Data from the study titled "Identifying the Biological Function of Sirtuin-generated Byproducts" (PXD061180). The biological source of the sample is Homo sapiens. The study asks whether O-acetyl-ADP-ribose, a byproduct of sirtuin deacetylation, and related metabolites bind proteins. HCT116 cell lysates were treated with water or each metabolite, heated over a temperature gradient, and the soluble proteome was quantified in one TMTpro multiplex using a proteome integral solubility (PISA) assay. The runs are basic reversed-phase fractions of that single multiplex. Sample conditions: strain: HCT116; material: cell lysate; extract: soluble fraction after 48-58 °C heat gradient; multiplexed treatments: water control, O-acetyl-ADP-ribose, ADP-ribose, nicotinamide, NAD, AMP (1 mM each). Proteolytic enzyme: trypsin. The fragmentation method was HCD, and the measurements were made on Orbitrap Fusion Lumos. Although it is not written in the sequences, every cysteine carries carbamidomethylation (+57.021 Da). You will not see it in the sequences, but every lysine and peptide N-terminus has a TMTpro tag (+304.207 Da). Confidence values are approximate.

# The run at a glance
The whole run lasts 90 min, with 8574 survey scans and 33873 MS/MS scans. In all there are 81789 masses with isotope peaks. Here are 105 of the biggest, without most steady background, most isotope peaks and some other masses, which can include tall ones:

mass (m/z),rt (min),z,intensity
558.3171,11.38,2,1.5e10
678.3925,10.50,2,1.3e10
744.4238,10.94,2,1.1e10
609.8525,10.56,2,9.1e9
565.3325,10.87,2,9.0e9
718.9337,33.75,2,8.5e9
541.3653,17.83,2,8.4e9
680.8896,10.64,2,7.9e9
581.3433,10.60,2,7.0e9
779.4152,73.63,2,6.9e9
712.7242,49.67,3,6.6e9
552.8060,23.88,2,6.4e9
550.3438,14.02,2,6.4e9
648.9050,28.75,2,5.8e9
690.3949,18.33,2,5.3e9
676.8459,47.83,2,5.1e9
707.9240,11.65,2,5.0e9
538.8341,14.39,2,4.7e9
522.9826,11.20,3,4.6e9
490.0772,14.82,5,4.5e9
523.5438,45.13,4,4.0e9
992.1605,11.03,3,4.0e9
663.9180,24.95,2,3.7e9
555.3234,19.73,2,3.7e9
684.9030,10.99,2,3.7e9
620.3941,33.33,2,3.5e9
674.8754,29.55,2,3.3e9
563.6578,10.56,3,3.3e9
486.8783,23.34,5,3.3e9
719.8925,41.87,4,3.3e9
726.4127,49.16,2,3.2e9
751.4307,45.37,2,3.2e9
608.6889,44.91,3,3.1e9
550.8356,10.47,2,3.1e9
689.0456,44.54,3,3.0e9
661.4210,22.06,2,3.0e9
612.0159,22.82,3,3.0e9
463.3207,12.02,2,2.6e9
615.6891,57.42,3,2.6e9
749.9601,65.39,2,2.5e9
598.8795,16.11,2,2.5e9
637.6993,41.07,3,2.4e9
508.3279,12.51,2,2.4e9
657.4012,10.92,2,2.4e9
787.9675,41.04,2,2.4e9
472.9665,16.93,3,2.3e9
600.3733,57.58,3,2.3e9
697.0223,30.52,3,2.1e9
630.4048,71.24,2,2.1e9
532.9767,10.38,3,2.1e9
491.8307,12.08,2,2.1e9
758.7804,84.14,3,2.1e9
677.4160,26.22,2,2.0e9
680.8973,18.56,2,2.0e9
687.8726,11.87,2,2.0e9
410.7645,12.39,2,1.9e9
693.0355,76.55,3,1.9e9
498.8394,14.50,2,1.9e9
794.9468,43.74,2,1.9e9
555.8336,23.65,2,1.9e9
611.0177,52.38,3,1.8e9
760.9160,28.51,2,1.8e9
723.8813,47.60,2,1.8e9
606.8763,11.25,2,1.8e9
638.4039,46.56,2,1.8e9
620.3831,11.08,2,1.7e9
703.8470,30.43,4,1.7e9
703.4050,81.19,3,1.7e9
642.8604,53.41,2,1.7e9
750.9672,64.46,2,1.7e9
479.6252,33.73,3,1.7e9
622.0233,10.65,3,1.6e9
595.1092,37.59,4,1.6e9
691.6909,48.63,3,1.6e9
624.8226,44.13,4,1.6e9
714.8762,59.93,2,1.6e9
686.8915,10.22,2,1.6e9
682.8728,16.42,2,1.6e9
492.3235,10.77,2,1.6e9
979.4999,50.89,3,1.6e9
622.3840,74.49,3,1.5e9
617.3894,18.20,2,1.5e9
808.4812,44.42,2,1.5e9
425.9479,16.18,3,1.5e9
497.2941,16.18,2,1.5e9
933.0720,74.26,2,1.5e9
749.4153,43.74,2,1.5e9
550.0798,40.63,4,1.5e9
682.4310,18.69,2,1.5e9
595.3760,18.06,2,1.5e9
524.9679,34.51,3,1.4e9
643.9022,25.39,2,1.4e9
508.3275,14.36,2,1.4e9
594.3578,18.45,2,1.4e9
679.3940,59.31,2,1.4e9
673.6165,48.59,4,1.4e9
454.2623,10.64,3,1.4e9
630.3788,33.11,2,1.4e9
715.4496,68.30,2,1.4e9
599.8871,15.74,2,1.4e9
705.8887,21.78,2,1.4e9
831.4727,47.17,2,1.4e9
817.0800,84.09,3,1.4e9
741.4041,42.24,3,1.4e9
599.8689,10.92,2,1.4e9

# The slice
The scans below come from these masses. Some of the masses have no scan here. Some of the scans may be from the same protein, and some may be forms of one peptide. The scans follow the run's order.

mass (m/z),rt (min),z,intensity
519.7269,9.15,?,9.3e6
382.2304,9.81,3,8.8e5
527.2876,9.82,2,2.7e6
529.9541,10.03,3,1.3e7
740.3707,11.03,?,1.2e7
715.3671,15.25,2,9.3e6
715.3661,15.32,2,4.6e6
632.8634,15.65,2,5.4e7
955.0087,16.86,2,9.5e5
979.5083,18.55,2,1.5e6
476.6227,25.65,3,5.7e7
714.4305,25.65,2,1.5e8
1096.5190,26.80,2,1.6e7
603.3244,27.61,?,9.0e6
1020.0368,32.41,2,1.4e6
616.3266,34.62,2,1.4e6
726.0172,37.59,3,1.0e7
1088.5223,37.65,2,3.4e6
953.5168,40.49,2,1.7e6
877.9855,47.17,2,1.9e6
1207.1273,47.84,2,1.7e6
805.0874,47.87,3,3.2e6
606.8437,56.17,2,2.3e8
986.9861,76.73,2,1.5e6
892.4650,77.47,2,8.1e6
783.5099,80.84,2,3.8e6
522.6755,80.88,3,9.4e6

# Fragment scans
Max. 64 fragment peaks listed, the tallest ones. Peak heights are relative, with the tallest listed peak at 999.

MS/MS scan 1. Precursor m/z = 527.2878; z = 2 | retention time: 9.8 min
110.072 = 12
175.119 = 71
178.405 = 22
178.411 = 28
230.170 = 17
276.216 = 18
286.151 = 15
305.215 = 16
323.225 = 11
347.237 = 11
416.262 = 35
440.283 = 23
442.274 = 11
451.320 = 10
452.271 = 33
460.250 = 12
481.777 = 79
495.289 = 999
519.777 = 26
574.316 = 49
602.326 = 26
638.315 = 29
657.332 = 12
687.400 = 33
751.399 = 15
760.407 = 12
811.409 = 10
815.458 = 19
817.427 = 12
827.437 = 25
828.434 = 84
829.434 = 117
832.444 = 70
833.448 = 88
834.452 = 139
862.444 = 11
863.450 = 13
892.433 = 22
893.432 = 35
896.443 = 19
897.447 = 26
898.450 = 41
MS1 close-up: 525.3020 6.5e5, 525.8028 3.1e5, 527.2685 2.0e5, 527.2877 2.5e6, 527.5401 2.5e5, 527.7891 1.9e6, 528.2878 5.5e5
Identified fragments: 175.12 = y1 +R | 416.26 = y4 +AGI | 602.33 = y6 +AD | 638.32 = b3 +M[+15.9949]AD | 574.32 = b3-CH4SO | 815.46 = b6-CH4SO | 495.29 = a2 | 305.22 = cleaved tag
Proposed sequence: M[+15.9949]ADAGIR (speculative) or M[+15.9949]GEAVAR (speculative)

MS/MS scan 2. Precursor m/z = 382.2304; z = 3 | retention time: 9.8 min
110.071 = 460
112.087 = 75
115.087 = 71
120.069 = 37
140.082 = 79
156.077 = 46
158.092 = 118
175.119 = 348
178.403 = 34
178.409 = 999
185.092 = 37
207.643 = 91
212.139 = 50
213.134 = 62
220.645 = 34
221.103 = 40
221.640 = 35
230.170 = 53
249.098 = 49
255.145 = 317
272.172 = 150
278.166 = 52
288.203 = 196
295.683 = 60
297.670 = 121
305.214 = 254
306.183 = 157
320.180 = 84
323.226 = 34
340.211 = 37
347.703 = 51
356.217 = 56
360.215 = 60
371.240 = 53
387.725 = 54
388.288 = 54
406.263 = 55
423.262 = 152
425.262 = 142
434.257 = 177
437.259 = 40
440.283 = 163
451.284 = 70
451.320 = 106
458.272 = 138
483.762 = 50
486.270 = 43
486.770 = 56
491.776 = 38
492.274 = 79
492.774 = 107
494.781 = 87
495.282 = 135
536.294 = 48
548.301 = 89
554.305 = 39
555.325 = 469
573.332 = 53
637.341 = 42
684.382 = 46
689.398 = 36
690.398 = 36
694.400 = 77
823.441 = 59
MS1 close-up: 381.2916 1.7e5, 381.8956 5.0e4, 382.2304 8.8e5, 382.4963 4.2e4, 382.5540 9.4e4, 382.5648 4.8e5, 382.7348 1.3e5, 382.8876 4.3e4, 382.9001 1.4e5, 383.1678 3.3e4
Identified fragments: 175.12 = y1 +R | 272.17 = y2 +P | 371.24 = y3 +V | 458.27 = y4 +S | 555.33 = y5 +P | 278.17 = y5++ | 356.22 = y6++ +R | 434.26 = b1 +E | 295.68 = b2++ +R | 387.73 = b4++ +PS | 437.26 = b5++ +V | 158.09 = y1-NH3 | 255.15 = y2-NH3 | 694.40 = y6-NH3 | 347.70 = y6-NH3++ | 573.33 = b2-NH3 | 406.26 = a1 | 112.09 = imm. R-NH3 | 305.21 = cleaved tag
Proposed sequence: ERPSVPR (firm)
From: Peroxynitrite isomerase THAP4 (THAP4, Q8WY91)

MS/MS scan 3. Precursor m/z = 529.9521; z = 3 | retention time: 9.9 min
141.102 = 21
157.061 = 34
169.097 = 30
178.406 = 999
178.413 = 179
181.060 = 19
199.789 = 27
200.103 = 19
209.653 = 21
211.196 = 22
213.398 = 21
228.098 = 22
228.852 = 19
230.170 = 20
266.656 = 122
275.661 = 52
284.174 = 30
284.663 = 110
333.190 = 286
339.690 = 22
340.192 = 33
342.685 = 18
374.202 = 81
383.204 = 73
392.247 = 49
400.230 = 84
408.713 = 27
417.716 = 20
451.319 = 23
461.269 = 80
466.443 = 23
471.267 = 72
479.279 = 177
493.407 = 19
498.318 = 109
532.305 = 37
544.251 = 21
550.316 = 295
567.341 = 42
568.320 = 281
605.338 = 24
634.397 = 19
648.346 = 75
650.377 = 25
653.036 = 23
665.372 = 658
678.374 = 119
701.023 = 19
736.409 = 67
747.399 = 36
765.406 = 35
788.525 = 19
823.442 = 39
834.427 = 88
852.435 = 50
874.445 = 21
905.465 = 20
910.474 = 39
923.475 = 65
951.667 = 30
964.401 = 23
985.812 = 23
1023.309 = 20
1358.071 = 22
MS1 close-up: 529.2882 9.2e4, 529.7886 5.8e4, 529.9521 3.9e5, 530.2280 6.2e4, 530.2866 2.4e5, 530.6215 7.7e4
Identified fragments: 400.23 = y4 | 471.27 = y5 +A | 568.32 = y6 +P | 284.66 = y6++ | 665.37 = y7 +P | 333.19 = y7++ | 736.41 = y8 +A | 823.44 = y9 +S | 910.47 = y10 +S | 392.25 = b1 +S | 479.28 = b2 +S | 550.32 = b3 +A | 678.37 = b4 +Q | 765.41 = b5 +S | 852.44 = b6 +S | 923.48 = b7 +A | 383.20 = y4-NH3 | 648.35 = y7-NH3 | 461.27 = b2-H2O | 532.31 = b3-H2O | 747.40 = b5-H2O | 834.43 = b6-H2O | 905.47 = b7-H2O | 650.38 = a4 | 141.10 = int AP-CO | 169.10 = int AP | 200.10 = int AQ
Proposed sequence: SSAQSSAPPAPGAR (firm)
From: MAP6 domain-containing protein 1 (MAP6D1, Q9H9H5)

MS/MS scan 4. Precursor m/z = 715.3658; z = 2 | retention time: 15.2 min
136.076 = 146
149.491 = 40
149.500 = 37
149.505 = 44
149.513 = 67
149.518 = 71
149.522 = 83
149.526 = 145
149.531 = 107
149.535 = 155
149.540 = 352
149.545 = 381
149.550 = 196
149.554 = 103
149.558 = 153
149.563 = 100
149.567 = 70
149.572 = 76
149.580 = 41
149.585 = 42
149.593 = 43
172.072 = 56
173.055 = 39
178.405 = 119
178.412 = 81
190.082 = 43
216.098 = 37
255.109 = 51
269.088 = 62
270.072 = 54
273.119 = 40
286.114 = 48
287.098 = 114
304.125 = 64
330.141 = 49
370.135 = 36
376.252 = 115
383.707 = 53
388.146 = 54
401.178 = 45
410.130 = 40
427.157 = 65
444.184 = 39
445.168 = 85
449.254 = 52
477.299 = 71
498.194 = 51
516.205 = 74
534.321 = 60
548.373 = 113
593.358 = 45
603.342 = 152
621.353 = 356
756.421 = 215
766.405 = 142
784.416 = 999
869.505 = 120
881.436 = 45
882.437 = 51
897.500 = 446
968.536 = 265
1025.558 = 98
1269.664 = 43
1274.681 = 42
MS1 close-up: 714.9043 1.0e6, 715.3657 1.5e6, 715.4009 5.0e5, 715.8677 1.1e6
Identified fragments: 190.08 = y2 +GN | 304.13 = y3 +N | 376.25 = b1 +A | 477.30 = b2 +T | 534.32 = b3 +G | 621.35 = b4 +S | 784.42 = b5 +Y | 897.50 = b6 +I | 968.54 = b7 +A | 1025.56 = b8 +G | 172.07 = y2-H2O | 173.06 = y2-NH3 | 286.11 = y3-H2O | 287.10 = y3-NH3 | 388.15 = y4-NH3 | 444.18 = y5-H2O | 445.17 = y5-NH3 | 516.21 = y6-NH3 | 603.34 = b4-H2O | 766.41 = b5-H2O | 593.36 = a4 | 756.42 = a5 | 869.51 = a6 | 216.10 = int TN | 255.11 = int GTN-H2O | 273.12 = int GTN | 330.14 = int GTNG | 136.08 = imm. Y
Proposed sequence: ATGSYIAGTNGN (firm)
From: Ribonucleoside-diphosphate reductase large subunit (RRM1, P23921)

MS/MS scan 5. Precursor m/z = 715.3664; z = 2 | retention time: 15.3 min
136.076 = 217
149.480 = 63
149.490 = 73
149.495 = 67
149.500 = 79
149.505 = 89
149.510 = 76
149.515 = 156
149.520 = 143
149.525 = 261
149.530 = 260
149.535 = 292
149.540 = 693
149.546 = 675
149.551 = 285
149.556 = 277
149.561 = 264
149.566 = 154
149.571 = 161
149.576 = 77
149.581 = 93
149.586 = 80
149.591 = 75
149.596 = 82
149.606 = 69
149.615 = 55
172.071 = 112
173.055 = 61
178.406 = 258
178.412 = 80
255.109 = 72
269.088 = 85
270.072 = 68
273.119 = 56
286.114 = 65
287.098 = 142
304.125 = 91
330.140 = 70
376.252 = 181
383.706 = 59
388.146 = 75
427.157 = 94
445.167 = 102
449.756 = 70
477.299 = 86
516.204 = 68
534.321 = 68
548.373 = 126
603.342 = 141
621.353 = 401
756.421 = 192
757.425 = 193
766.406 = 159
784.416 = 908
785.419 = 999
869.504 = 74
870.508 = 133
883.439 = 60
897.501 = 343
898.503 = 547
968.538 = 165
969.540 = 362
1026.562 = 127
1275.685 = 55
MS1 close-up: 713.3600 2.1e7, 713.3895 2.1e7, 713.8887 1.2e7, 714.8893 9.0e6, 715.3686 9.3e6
Same precursor as scan 4 and at about the same time. The peaks in common include that scan's b1, b2, b3, b4, b5, b6, b7 and y3.
Identified fragments: 304.13 = y3 +NGN | 376.25 = b1 +A | 477.30 = b2 +T | 534.32 = b3 +G | 621.35 = b4 +S | 784.42 = b5 +Y | 897.50 = b6 +I | 968.54 = b7 +A | 172.07 = y2-H2O | 173.06 = y2-NH3 | 286.11 = y3-H2O | 287.10 = y3-NH3 | 388.15 = y4-NH3 | 445.17 = y5-NH3 | 516.20 = y6-NH3 | 603.34 = b4-H2O | 766.41 = b5-H2O | 756.42 = a5 | 869.50 = a6 | 255.11 = int GTN-H2O | 273.12 = int GTN | 330.14 = int GTNG | 136.08 = imm. Y
Proposed sequence: ATGSYIAGTNGN (firm)
From: Ribonucleoside-diphosphate reductase large subunit (RRM1, P23921)

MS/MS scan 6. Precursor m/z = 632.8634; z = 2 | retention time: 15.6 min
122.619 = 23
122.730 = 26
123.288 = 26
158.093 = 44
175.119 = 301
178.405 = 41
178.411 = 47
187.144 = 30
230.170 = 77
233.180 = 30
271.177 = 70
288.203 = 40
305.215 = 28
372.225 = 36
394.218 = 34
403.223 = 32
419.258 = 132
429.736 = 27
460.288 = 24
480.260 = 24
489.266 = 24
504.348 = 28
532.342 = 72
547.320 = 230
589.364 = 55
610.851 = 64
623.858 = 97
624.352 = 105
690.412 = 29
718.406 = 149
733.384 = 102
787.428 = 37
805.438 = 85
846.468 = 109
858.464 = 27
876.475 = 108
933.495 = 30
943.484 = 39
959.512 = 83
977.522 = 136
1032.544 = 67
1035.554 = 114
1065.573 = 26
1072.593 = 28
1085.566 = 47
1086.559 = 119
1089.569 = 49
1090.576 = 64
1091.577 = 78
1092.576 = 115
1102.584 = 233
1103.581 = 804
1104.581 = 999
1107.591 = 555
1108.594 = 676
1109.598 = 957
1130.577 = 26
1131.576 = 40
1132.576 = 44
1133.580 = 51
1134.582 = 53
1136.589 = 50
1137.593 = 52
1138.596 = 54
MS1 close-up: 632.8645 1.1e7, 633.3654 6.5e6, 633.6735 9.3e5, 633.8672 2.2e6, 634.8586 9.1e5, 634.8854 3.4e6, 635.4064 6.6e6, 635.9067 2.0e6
Identified fragments: 175.12 = y1 +R | 288.20 = y2 +L | 460.29 = y4 +AT | 547.32 = y5 +S | 733.38 = y7 +GE | 846.47 = y8 +L | 419.26 = b1 +N | 532.34 = b2 +L | 589.36 = b3 +G | 718.41 = b4 +E | 805.44 = b5 +S | 876.48 = b6 +A | 977.52 = b7 +T | 158.09 = y1-NH3 | 271.18 = y2-NH3 | 372.23 = y3-NH3 | 787.43 = b5-H2O | 858.46 = b6-H2O | 959.51 = b7-H2O | 1072.59 = b8-H2O | 504.35 = a2 | 690.41 = a4 | 623.86 = p-H2O++ | 624.35 = p-NH3++ | 305.22 = cleaved tag
Proposed sequence: NLGESATLR (firm)
From: Zinc finger HIT domain-containing protein 3 (ZNHIT3, Q15649)

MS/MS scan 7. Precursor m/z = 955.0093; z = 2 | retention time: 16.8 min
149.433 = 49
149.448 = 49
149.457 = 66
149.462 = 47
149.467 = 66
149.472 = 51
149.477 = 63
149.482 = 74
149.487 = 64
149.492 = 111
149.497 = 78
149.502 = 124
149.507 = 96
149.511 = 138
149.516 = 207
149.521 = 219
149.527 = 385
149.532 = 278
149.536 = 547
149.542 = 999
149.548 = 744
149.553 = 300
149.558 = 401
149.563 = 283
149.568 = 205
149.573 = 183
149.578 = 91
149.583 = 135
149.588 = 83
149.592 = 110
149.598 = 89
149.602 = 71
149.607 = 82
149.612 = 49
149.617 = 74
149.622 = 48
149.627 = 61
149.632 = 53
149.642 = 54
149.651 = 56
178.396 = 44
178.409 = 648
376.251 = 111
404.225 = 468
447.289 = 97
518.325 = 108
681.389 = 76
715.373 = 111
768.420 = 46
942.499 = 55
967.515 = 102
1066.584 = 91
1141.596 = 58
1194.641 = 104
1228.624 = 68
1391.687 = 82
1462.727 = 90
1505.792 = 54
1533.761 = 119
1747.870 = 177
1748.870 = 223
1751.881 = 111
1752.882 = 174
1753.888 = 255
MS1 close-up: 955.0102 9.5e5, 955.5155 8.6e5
Identified fragments: 404.23 = y4 | 715.37 = y7 +PVD | 942.50 = y9 +VQ | 1141.60 = y11 +AQ | 1228.62 = y12 +S | 1391.69 = y13 +Y | 1462.73 = y14 +A | 1533.76 = y15 +A | 376.25 = b1 +A | 447.29 = b2 +A | 518.33 = b3 +A | 681.39 = b4 +Y | 768.42 = b5 +S | 967.52 = b7 +AQ | 1066.58 = b8 +V | 1194.64 = b9 +Q | 1505.79 = b12 +PVD
Proposed sequence: AAAYSAQVQPVDGATR (firm)
From: UPF0488 protein C8orf33 (C8orf33, Q9H7E9)

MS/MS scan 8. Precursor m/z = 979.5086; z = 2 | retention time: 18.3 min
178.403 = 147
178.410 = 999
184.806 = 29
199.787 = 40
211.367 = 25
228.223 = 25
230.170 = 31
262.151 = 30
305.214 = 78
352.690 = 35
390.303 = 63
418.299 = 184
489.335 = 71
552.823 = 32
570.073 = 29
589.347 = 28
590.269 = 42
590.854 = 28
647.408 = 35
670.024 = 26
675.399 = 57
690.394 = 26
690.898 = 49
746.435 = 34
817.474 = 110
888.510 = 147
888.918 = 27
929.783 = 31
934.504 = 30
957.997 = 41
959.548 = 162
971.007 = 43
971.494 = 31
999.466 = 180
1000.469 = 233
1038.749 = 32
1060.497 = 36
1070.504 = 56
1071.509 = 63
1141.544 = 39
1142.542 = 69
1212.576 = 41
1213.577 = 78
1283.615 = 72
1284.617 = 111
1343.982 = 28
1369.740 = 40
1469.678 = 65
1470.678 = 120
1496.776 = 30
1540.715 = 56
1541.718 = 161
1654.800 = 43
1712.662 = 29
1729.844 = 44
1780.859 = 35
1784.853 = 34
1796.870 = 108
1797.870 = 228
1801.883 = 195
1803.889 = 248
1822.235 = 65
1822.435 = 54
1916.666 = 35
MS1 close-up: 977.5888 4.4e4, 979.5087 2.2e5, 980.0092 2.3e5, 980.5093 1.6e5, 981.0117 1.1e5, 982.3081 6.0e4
Identified fragments: 262.15 = y2 +SR | 590.27 = y5 +PCA | 999.47 = y10 | 1070.50 = y11 +A | 1141.54 = y12 +A | 1212.58 = y13 +A | 1283.62 = y14 +A | 1469.68 = y16 +GE | 1540.72 = y17 +A | 418.30 = b1 +L | 489.34 = b2 +A | 675.40 = b4 +GE | 746.44 = b5 +A | 817.47 = b6 +A | 888.51 = b7 +A | 959.55 = b8 +A | 390.30 = a1 | 647.41 = a4 | 305.21 = cleaved tag | 1071.51 = y11 isotope | 1284.62 = y14 isotope
Proposed sequence: LAGEAAAAPGPGTPCASR (firm)
From: UPF0488 protein C8orf33 (C8orf33, Q9H7E9)

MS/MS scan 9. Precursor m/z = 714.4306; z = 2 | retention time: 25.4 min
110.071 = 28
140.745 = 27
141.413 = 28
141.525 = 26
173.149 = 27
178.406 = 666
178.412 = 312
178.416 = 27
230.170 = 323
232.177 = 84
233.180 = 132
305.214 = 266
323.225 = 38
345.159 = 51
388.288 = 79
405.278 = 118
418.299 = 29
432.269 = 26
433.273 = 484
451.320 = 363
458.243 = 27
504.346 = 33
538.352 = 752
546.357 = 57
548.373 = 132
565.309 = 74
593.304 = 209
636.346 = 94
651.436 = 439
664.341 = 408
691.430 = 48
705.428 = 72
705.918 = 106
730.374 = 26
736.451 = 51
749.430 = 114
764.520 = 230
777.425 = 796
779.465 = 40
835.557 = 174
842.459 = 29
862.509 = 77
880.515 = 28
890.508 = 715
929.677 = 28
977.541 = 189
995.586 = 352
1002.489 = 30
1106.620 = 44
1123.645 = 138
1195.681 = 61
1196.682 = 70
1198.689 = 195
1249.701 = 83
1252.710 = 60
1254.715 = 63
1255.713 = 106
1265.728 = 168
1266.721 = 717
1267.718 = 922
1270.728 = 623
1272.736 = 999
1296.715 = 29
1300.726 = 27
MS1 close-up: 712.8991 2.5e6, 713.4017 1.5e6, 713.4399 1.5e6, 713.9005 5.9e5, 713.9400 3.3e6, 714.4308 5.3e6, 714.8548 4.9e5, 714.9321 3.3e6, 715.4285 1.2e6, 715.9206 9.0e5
Identified fragments: 451.32 = y1 +K | 538.35 = y2 +S | 651.44 = y3 +I | 764.52 = y4 +L | 835.56 = y5 +A | 995.59 = y6 +C | 433.27 = b1 +Q | 593.30 = b2 +C | 664.34 = b3 +A | 777.43 = b4 +L | 890.51 = b5 +I | 977.54 = b6 +S | 405.28 = a1 | 565.31 = a2 | 636.35 = a3 | 749.43 = a4 | 862.51 = a5 | 705.43 = p-H2O++ | 705.92 = p-NH3++ | 345.16 = int CAL | 458.24 = int CALI | 305.21 = cleaved tag
Proposed sequence: QCALISK (good) or QCALLSK (speculative)
From: Ribonucleoside-diphosphate reductase large subunit (RRM1, P23921) (or a close relative)

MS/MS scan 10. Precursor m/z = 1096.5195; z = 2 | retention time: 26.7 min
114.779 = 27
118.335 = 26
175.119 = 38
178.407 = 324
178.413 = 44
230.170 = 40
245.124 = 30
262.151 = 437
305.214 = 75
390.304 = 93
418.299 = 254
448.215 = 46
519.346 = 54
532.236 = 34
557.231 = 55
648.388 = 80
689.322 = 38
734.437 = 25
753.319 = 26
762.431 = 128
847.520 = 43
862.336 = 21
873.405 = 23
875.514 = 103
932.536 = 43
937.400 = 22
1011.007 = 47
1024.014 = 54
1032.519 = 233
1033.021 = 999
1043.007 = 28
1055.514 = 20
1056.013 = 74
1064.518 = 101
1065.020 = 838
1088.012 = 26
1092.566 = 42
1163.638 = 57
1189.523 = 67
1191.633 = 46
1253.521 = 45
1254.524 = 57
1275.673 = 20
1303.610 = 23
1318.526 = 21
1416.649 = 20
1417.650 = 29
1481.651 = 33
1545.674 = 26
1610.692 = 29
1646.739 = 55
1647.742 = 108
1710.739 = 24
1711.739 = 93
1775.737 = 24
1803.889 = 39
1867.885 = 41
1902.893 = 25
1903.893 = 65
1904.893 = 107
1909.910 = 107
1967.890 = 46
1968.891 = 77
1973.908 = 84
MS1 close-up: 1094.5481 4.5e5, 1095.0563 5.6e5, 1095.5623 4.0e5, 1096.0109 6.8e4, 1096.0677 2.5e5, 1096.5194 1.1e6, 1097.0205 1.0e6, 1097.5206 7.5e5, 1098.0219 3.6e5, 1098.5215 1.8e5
Identified fragments: 175.12 = y1 +R | 262.15 = y2 +S | 448.22 = y4 +AD | 753.32 = y7 +GM[+15.9949]T | 418.30 = b1 +I | 519.35 = b2 +T | 648.39 = b3 +E | 762.43 = b4 +N | 875.51 = b5 +I | 932.54 = b6 +G | 1092.57 = b7 +C | 1191.63 = b8 +V | 245.12 = y2-NH3 | 532.24 = y5-NH3 | 689.32 = y7-CH4SO | 937.40 = y9-CH4SO | 1253.52 = y12-CH4SO | 1710.74 = y16-CH4SO | 390.30 = a1 | 734.44 = a4 | 847.52 = a5 | 1163.64 = a8 | 1064.52 = p-CH4SO++ | 1088.01 = p-NH3++ | 305.21 = cleaved tag | 1254.52 = y12-CH4SO isotope
Proposed sequence: ITENIGCVM[+15.9949]TGM[+15.9949]TADSR (firm)
From: Proteasome subunit alpha type-6 (PSMA6, P60900)

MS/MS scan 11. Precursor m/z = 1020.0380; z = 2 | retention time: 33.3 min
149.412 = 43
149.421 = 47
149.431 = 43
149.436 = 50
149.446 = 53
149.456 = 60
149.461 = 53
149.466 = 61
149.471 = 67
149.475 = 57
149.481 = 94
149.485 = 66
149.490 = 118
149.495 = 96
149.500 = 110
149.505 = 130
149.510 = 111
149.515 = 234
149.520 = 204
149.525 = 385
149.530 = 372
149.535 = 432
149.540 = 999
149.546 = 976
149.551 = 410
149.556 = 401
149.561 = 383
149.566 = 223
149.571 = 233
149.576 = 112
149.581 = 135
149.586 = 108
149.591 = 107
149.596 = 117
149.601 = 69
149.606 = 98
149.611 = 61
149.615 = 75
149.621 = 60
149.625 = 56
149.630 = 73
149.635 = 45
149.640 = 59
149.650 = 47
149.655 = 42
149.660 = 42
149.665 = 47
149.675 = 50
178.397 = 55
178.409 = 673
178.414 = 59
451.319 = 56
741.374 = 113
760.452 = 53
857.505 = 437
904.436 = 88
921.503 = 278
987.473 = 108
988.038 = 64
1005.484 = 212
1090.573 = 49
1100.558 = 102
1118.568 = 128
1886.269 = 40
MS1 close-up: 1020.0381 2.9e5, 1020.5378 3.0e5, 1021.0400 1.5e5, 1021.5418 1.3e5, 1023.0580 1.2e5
Identified fragments: 451.32 = y1 +K | 921.50 = y5 | 741.37 = b4 | 904.44 = b5 +Y | 1005.48 = b6 +T | 1118.57 = b7 +I | 760.45 = y4-CH4SO | 857.51 = y5-CH4SO | 987.47 = b6-H2O | 1100.56 = b7-H2O | 1090.57 = a7 | 988.04 = p-CH4SO++
Proposed sequence: SAYDYTIPPM[+15.9949]EK (fair)
From: Deoxyuridine 5'-triphosphate nucleotidohydrolase, mitochondrial (DUT, P33316), if the peptide is right

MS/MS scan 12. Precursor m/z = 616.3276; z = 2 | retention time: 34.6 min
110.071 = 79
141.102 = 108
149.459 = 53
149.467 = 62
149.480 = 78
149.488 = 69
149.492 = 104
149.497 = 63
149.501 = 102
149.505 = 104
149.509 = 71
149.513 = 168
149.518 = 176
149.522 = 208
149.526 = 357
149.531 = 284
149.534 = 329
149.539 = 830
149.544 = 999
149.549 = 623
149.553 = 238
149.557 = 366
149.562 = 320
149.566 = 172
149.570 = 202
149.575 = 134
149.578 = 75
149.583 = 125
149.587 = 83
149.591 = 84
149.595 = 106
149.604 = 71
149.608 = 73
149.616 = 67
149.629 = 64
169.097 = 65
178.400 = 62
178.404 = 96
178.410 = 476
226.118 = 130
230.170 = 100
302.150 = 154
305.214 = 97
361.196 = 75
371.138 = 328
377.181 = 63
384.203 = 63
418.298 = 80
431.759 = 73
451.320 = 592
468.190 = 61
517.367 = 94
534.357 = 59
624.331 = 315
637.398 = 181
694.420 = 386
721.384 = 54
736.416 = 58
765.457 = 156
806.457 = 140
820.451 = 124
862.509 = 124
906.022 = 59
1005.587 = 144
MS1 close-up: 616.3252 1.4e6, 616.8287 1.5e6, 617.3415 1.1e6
Identified fragments: no assignments
Proposed sequence: no reliable match

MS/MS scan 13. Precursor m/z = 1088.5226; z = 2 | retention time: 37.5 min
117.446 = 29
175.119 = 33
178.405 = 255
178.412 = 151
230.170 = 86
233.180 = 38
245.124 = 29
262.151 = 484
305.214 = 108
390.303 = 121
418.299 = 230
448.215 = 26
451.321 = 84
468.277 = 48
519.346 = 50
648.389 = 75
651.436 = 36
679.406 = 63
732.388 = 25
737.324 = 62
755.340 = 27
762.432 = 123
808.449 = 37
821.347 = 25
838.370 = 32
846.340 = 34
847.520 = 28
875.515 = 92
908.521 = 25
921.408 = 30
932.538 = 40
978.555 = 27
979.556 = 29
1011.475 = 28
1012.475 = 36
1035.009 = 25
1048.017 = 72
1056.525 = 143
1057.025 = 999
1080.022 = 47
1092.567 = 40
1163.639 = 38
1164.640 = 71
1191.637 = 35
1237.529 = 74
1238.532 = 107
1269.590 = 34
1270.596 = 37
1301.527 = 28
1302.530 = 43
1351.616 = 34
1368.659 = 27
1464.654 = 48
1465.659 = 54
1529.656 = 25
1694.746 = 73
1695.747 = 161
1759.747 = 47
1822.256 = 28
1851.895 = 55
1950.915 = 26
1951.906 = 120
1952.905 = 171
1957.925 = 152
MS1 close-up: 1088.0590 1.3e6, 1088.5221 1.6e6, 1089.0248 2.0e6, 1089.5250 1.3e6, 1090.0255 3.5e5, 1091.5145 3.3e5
Compared with scan 10, this peptide measures about 15.99 Da lighter. The peaks in common include scan 10's b4, b5, b6, b7, b8, y1, y2 and y4. Moved by the same mass: scan 10's y7 to 737.32.
Identified fragments: 175.12 = y1 +R | 262.15 = y2 +S | 448.22 = y4 +AD | 737.32 = y7 +GMT | 838.37 = y8 +T | 1301.53 = y12 | 418.30 = b1 +I | 519.35 = b2 +T | 648.39 = b3 +E | 762.43 = b4 +N | 875.52 = b5 +I | 932.54 = b6 +G | 1092.57 = b7 +C | 1191.64 = b8 +V | 245.12 = y2-NH3 | 821.35 = y8-NH3 | 921.41 = y9-CH4SO | 1237.53 = y12-CH4SO | 1464.65 = y14-CH4SO | 1694.75 = y16-CH4SO | 390.30 = a1 | 847.52 = a5 | 1163.64 = a8 | 1056.53 = p-CH4SO++ | 305.21 = cleaved tag | 1238.53 = y12-CH4SO isotope | 1302.53 = y12 isotope | 1465.66 = y14-CH4SO isotope
Proposed sequence: ITENIGCVM[+15.9949]TGMTADSR (firm)
From: Proteasome subunit alpha type-6 (PSMA6, P60900)

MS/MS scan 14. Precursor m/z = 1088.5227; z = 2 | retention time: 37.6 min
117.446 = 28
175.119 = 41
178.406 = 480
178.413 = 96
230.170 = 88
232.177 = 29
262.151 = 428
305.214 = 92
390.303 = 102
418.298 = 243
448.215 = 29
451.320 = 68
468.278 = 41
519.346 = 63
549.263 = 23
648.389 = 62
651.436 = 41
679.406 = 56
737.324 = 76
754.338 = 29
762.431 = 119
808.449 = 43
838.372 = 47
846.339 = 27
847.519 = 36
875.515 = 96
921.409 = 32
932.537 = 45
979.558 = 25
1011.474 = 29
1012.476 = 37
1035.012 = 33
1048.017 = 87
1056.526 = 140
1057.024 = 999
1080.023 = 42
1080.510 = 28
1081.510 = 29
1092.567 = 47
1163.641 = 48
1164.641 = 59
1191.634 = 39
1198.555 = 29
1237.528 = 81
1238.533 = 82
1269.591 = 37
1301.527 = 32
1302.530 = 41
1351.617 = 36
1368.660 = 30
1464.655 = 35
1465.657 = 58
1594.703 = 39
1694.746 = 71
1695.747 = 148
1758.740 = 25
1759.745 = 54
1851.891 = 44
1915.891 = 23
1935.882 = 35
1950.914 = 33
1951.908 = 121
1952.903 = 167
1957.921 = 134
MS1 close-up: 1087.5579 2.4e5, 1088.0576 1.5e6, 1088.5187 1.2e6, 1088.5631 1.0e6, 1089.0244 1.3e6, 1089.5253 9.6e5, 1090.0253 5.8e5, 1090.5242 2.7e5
The same precursor as scan 13 and at about the same time. Recurring here: that scan's b7, b8, y1, y2, y4, y7, y8 and y12.
Identified fragments: 175.12 = y1 +R | 262.15 = y2 +S | 448.22 = y4 +AD | 549.26 = y5 +T | 737.32 = y7 +GM | 838.37 = y8 +T | 1301.53 = y12 | 1758.74 = y16 | 418.30 = b1 +I | 519.35 = b2 +T | 648.39 = b3 +E | 762.43 = b4 +N | 875.52 = b5 +I | 932.54 = b6 +G | 1092.57 = b7 +C | 1191.63 = b8 +V | 921.41 = y9-CH4SO | 1237.53 = y12-CH4SO | 1464.66 = y14-CH4SO | 1694.75 = y16-CH4SO | 390.30 = a1 | 847.52 = a5 | 1163.64 = a8 | 1056.53 = p-CH4SO++ | 305.21 = cleaved tag | 1164.64 = a8 isotope | 1238.53 = y12-CH4SO isotope | 1302.53 = y12 isotope | 1465.66 = y14-CH4SO isotope
Proposed sequence: ITENIGCVM[+15.9949]TGMTADSR (firm)
From: Proteasome subunit alpha type-6 (PSMA6, P60900)

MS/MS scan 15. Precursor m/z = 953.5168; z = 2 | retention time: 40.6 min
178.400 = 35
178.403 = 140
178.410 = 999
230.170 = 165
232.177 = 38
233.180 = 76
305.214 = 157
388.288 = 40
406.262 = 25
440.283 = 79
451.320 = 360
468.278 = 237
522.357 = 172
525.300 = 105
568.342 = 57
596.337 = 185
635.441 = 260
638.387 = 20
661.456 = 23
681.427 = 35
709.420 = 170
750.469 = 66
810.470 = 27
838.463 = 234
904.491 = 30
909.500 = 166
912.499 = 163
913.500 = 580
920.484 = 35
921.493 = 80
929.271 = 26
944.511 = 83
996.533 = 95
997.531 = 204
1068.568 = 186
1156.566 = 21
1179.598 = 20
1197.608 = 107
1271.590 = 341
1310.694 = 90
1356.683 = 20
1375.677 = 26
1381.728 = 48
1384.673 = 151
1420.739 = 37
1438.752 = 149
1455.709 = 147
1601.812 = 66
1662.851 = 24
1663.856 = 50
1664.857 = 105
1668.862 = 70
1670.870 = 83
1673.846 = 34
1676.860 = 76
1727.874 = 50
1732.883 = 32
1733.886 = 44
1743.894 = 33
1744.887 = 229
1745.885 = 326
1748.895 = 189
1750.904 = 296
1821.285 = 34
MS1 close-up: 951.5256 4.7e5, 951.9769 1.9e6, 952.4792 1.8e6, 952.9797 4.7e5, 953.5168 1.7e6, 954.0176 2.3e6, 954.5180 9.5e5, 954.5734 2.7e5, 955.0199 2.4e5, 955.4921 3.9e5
Identified fragments: 451.32 = y1 +K | 522.36 = y2 +A | 635.44 = y3 +L | 750.47 = y4 +D | 997.53 = y6 +SC | 1068.57 = y7 +A | 1197.61 = y8 +E | 1310.69 = y9 +L | 1381.73 = y10 +A | 1438.75 = y11 +G | 468.28 = b1 +Y | 525.30 = b2 +G | 596.34 = b3 +A | 709.42 = b4 +L | 838.46 = b5 +E | 909.50 = b6 +A | 996.53 = b7 +S | 1156.57 = b8 +C | 1271.59 = b9 +D | 1384.67 = b10 +L | 1455.71 = b11 +A | 1179.60 = y8-H2O | 1420.74 = y11-H2O | 440.28 = a1 | 568.34 = a3 | 681.43 = a4 | 810.47 = a5 | 1356.68 = a10 | 944.51 = p-H2O++ | 305.21 = cleaved tag
Proposed sequence: YGALEASCDLAK (firm)
From: Ribonucleoside-diphosphate reductase large subunit (RRM1, P23921)

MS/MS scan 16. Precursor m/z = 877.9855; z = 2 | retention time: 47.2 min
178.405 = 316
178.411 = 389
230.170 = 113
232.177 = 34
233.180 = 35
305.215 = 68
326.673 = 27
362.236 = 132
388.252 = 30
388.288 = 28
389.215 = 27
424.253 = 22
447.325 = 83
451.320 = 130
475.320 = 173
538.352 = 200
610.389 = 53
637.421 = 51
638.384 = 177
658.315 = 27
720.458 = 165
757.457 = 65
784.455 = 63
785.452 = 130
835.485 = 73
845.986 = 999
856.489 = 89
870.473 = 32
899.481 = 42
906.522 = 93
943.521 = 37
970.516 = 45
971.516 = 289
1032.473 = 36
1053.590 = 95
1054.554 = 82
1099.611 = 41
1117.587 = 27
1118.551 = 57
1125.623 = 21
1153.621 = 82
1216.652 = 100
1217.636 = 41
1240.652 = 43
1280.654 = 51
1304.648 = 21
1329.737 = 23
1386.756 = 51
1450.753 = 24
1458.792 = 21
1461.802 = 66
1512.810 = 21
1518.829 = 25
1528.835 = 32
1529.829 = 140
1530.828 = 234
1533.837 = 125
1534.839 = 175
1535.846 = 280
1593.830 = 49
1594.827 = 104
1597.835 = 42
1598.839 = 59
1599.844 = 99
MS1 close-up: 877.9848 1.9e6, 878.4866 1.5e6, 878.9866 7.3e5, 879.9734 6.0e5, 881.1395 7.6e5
Identified fragments: 451.32 = y1 +K | 538.35 = y2 +S | 637.42 = y3 +V | 784.46 = y4 +M[+15.9949] | 899.48 = y5 +D | 970.52 = y6 +A | 1117.59 = y7 +F | 1280.65 = y8 +Y | 362.24 = b1 +G | 475.32 = b2 +I | 638.38 = b3 +Y | 785.45 = b4 +F | 856.49 = b5 +A | 971.52 = b6 +D | 1118.55 = b7 +M[+15.9949] | 1304.65 = b9 +VS | 720.46 = y4-CH4SO | 835.49 = y5-CH4SO | 906.52 = y6-CH4SO | 1053.59 = y7-CH4SO | 1216.65 = y8-CH4SO | 1329.74 = y9-CH4SO | 1054.55 = b7-CH4SO | 1153.62 = b8-CH4SO | 1240.65 = b9-CH4SO | 447.33 = a2 | 610.39 = a3 | 757.46 = a4 | 943.52 = a6 | 845.99 = p-CH4SO++ | 305.22 = cleaved tag
Proposed sequence: GIYFADM[+15.9949]VSK (firm)
From: Poly [ADP-ribose] polymerase 1 (PARP1, P09874)

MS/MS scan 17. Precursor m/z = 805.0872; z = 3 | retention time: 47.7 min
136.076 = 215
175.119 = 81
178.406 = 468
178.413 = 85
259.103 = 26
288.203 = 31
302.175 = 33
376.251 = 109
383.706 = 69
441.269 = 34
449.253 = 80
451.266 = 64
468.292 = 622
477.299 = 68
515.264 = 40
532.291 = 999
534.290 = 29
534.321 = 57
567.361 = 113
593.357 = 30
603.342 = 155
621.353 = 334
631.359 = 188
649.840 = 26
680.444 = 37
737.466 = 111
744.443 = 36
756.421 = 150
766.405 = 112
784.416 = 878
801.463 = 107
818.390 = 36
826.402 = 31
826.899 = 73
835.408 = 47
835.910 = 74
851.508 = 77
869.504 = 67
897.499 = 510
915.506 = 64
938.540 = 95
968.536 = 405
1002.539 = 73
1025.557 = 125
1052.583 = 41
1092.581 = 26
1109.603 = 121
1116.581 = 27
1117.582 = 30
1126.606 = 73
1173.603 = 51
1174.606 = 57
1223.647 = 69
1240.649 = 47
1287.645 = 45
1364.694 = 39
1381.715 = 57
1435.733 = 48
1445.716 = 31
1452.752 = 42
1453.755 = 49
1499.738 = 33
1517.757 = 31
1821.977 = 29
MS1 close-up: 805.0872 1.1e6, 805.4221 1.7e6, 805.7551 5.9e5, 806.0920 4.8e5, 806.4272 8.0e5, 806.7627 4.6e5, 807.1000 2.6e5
Compared with scan 5, this peptide measures about 983.52 Da heavier. The peaks in common include that scan's b1, b2, b3, b4, b5, b6 and b7. Shifted by that mass: that scan's y3 to 1287.65 (y12 here).
Identified fragments: 175.12 = y1 +R | 288.20 = y2 +L | 532.29 = y4 +PM[+15.9949] | 631.36 = y5 +V | 744.44 = y6 +L | 801.46 = y7 +G | 915.51 = y8 +N | 1002.54 = y9 +S | 1116.58 = y10 +N | 1173.60 = y11 +G | 1287.65 = y12 +N | 1445.72 = y14 +GT | 376.25 = b1 +A | 477.30 = b2 +T | 534.32 = b3 +G | 621.35 = b4 +S | 784.42 = b5 +Y | 897.50 = b6 +I | 968.54 = b7 +A | 1025.56 = b8 +G | 1126.61 = b9 +T | 1240.65 = b10 +N | 468.29 = y4-CH4SO | 515.26 = y4-NH3 | 567.36 = y5-CH4SO | 680.44 = y6-CH4SO | 737.47 = y7-CH4SO | 851.51 = y8-CH4SO | 938.54 = y9-CH4SO | 1052.58 = y10-CH4SO | 1109.60 = y11-CH4SO | 1223.65 = y12-CH4SO | 1381.72 = y14-CH4SO | 1452.75 = y15-CH4SO | 1499.74 = y15-NH3 | 603.34 = b4-H2O | 766.41 = b5-H2O | 593.36 = a4 | 756.42 = a5 | 869.50 = a6 | 259.10 = int GNS | 136.08 = imm. Y | 1117.58 = y10 isotope | 1174.61 = y11 isotope | 1453.76 = y15-CH4SO isotope
Proposed sequence: ATGSYIAGTNGNSNGLVPM[+15.9949]LR (firm)
From: Ribonucleoside-diphosphate reductase large subunit (RRM1, P23921)

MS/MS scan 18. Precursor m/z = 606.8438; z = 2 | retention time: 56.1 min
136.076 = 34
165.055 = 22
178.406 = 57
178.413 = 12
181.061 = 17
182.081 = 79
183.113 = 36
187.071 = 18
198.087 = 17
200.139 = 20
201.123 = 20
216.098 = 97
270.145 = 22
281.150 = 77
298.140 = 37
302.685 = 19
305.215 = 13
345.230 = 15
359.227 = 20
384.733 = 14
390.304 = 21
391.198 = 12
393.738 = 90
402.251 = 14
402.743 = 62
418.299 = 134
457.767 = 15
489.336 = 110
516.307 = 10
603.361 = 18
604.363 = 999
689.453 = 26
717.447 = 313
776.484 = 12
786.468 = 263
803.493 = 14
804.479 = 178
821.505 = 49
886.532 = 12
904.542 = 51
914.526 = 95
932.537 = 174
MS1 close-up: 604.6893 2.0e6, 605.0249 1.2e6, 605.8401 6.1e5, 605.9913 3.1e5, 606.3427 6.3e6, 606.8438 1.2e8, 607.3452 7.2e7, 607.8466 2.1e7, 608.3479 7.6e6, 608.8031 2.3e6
Identified fragments: 182.08 = y1 +Y | 281.15 = y2 +V | 418.30 = b1 +I | 489.34 = b2 +A | 604.36 = b3 +D | 717.45 = b4 +I | 804.48 = b5 +S | 932.54 = b6 +Q | 391.20 = y3-H2O | 786.47 = b5-H2O | 914.53 = b6-H2O | 390.30 = a1 | 689.45 = a4 | 776.48 = a5 | 904.54 = a6 | 183.11 = int IS-H2O | 187.07 = int AD | 198.09 = int SQ-H2O | 201.12 = int IS | 216.10 = int SQ | 136.08 = imm. Y | 305.22 = cleaved tag
Proposed sequence: IADISQVY (firm)
From: Proteasome subunit alpha type-6 (PSMA6, P60900)

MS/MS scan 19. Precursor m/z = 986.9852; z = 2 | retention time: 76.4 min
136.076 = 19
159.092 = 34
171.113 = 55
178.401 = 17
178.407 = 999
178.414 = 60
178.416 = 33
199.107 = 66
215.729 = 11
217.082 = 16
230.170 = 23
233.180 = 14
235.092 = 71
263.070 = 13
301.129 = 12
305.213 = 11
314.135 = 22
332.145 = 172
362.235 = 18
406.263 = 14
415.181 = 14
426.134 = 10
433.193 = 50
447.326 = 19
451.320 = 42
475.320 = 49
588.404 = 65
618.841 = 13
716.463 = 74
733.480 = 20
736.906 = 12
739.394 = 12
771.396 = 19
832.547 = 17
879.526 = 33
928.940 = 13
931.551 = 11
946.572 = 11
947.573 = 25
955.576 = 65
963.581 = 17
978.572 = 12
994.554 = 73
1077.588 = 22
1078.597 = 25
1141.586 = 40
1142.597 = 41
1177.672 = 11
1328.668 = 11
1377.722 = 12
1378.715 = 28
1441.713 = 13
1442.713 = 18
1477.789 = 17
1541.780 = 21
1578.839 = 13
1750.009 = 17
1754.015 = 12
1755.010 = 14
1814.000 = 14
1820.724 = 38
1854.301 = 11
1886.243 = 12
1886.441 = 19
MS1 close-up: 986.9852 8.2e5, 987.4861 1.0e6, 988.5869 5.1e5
Identified fragments: 235.09 = y2 +TD | 332.15 = y3 +P | 433.19 = y4 +T | 362.24 = b1 +G | 475.32 = b2 +I | 588.40 = b3 +L | 716.46 = b4 +Q | 879.53 = b5 +Y | 994.55 = b6 +D | 1141.59 = b7 +M[+15.9949] | 1441.71 = b9 +WN | 217.08 = y2-H2O | 314.14 = y3-H2O | 415.18 = y4-H2O | 1077.59 = b7-CH4SO | 447.33 = a2 | 426.13 = int YDM[+15.9949] | 136.08 = imm. Y | 159.09 = imm. W | 305.21 = cleaved tag | 1078.60 = b7-CH4SO isotope | 1142.60 = b7 isotope | 1442.71 = b9 isotope
Proposed sequence: GILQYDM[+15.9949]WNVTPTD (firm)
From: Ribonucleoside-diphosphate reductase large subunit (RRM1, P23921)

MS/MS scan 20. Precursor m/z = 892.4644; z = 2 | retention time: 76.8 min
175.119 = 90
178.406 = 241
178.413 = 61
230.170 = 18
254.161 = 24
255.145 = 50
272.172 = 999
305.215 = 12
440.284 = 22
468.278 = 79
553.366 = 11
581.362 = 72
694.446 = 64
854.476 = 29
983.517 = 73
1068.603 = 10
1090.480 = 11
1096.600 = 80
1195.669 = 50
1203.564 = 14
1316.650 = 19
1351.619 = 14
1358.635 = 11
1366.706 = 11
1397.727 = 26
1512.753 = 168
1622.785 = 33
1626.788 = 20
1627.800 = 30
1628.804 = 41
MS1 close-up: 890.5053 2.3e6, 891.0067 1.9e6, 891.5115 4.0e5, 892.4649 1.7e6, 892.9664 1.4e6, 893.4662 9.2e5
Identified fragments: 175.12 = y1 +R | 272.17 = y2 +P | 1090.48 = y9 | 1203.56 = y10 +L | 1316.65 = y11 +L | 468.28 = b1 +Y | 581.36 = b2 +L | 694.45 = b3 +L | 854.48 = b4 +C | 983.52 = b5 +E | 1096.60 = b6 +L | 1195.67 = b7 +V | 1397.73 = b9 +SD | 1512.75 = b10 +D | 254.16 = y2-H2O | 255.15 = y2-NH3 | 440.28 = a1 | 553.37 = a2 | 1068.60 = a6 | 305.22 = cleaved tag
Proposed sequence: YLLCELVSDDPR (firm)
From: Ribonuclease P/MRP protein subunit POP5 (POP5, Q969H6)

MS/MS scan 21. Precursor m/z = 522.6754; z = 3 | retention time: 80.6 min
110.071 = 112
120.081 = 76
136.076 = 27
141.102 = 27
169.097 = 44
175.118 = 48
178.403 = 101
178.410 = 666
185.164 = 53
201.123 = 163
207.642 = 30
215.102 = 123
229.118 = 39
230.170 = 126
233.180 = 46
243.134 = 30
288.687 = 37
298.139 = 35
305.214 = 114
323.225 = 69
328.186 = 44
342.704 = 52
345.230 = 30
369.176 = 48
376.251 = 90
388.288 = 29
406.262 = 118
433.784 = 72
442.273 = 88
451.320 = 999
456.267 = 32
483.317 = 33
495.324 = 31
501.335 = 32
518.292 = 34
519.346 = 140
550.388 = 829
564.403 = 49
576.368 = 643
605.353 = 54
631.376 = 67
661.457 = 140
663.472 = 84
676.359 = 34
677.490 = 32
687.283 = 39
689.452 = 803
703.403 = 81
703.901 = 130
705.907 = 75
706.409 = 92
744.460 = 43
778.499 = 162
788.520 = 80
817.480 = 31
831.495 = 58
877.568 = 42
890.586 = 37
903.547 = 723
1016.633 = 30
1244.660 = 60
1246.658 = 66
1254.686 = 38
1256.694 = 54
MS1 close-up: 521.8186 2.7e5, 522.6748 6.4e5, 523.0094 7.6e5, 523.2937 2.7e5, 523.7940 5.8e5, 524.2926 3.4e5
Identified fragments: 451.32 = y1 +K | 550.39 = y2 +V | 663.47 = y3 +I | 778.50 = y4 +D | 877.57 = y5 +V | 406.26 = b1 +T | 519.35 = b2 +L | 576.37 = b3 +G | 689.45 = b4 +L | 788.52 = b5 +V | 903.55 = b6 +D | 1016.63 = b7 +I | 501.34 = b2-H2O | 661.46 = a4 | 201.12 = int DI-CO | 215.10 = int VD | 229.12 = int DI | 328.19 = int LVD | 305.21 = cleaved tag
Proposed sequence: TLGLVDIVK (firm)
From: Poly [ADP-ribose] polymerase 1 (PARP1, P09874)

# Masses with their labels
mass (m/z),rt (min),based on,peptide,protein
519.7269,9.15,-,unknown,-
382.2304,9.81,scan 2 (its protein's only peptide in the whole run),ERPSVPR,THAP4 (rests on one peptide)
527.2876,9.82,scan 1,M[+15.9949]ADAGIR (only a guess),-
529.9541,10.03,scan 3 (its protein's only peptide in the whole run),SSAQSSAPPAPGAR,MAP6D1 (rests on one peptide)
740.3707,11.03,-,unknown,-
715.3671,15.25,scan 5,ATGSYIAGTNGN,RRM1
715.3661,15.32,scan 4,ATGSYIAGTNGN,RRM1
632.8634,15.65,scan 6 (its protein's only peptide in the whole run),NLGESATLR,ZNHIT3 (rests on one peptide)
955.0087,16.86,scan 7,AAAYSAQVQPVDGATR,C8orf33
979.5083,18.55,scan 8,LAGEAAAAPGPGTPCASR,C8orf33
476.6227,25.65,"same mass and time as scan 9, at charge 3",QCALISK,RRM1 (or a close relative)
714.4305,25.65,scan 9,QCALISK,RRM1 (or a close relative)
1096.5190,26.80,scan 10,ITENIGCVM[+15.9949]TGM[+15.9949]TADSR,PSMA6
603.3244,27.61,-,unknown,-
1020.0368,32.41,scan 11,SAYDYTIPPM[+15.9949]EK (uncertain),"DUT, if the peptide is right"
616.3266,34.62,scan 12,unknown,-
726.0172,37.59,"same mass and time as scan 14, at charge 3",ITENIGCVM[+15.9949]TGMTADSR,PSMA6
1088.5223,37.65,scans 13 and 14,ITENIGCVM[+15.9949]TGMTADSR,PSMA6
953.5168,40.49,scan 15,YGALEASCDLAK,RRM1
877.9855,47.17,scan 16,GIYFADM[+15.9949]VSK,PARP1
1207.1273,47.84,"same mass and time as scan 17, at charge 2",ATGSYIAGTNGNSNGLVPM[+15.9949]LR,RRM1
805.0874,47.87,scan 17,ATGSYIAGTNGNSNGLVPM[+15.9949]LR,RRM1
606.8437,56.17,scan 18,IADISQVY,PSMA6
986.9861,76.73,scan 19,GILQYDM[+15.9949]WNVTPTD,RRM1
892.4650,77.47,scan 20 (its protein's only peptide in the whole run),YLLCELVSDDPR,POP5 (rests on one peptide)
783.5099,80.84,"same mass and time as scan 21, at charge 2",TLGLVDIVK,PARP1
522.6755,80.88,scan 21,TLGLVDIVK,PARP1

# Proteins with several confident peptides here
- Scans 4, 5, 9, 15, 17 and 19: 5 peptides of Ribonucleoside-diphosphate reductase large subunit (RRM1, P23921). These scans cover residues 237-243, 257-277, 537-548 and 564-577 of its 792 residues. 1 of the peptides could also come from a close relative.
- Scans 7 and 8: 2 peptides of UPF0488 protein C8orf33 (C8orf33, Q9H7E9). These scans cover residues 7-24 and 183-198 of its 229 residues.
- Scans 10, 13, 14 and 18: 2 peptides of Proteasome subunit alpha type-6 (PSMA6, P60900). These scans cover residues 72-88 and 118-125 of its 246 residues.
- Scans 16 and 21: 2 peptides of Poly [ADP-ribose] polymerase 1 (PARP1, P09874). These scans cover residues 556-564 and 894-903 of its 1014 residues.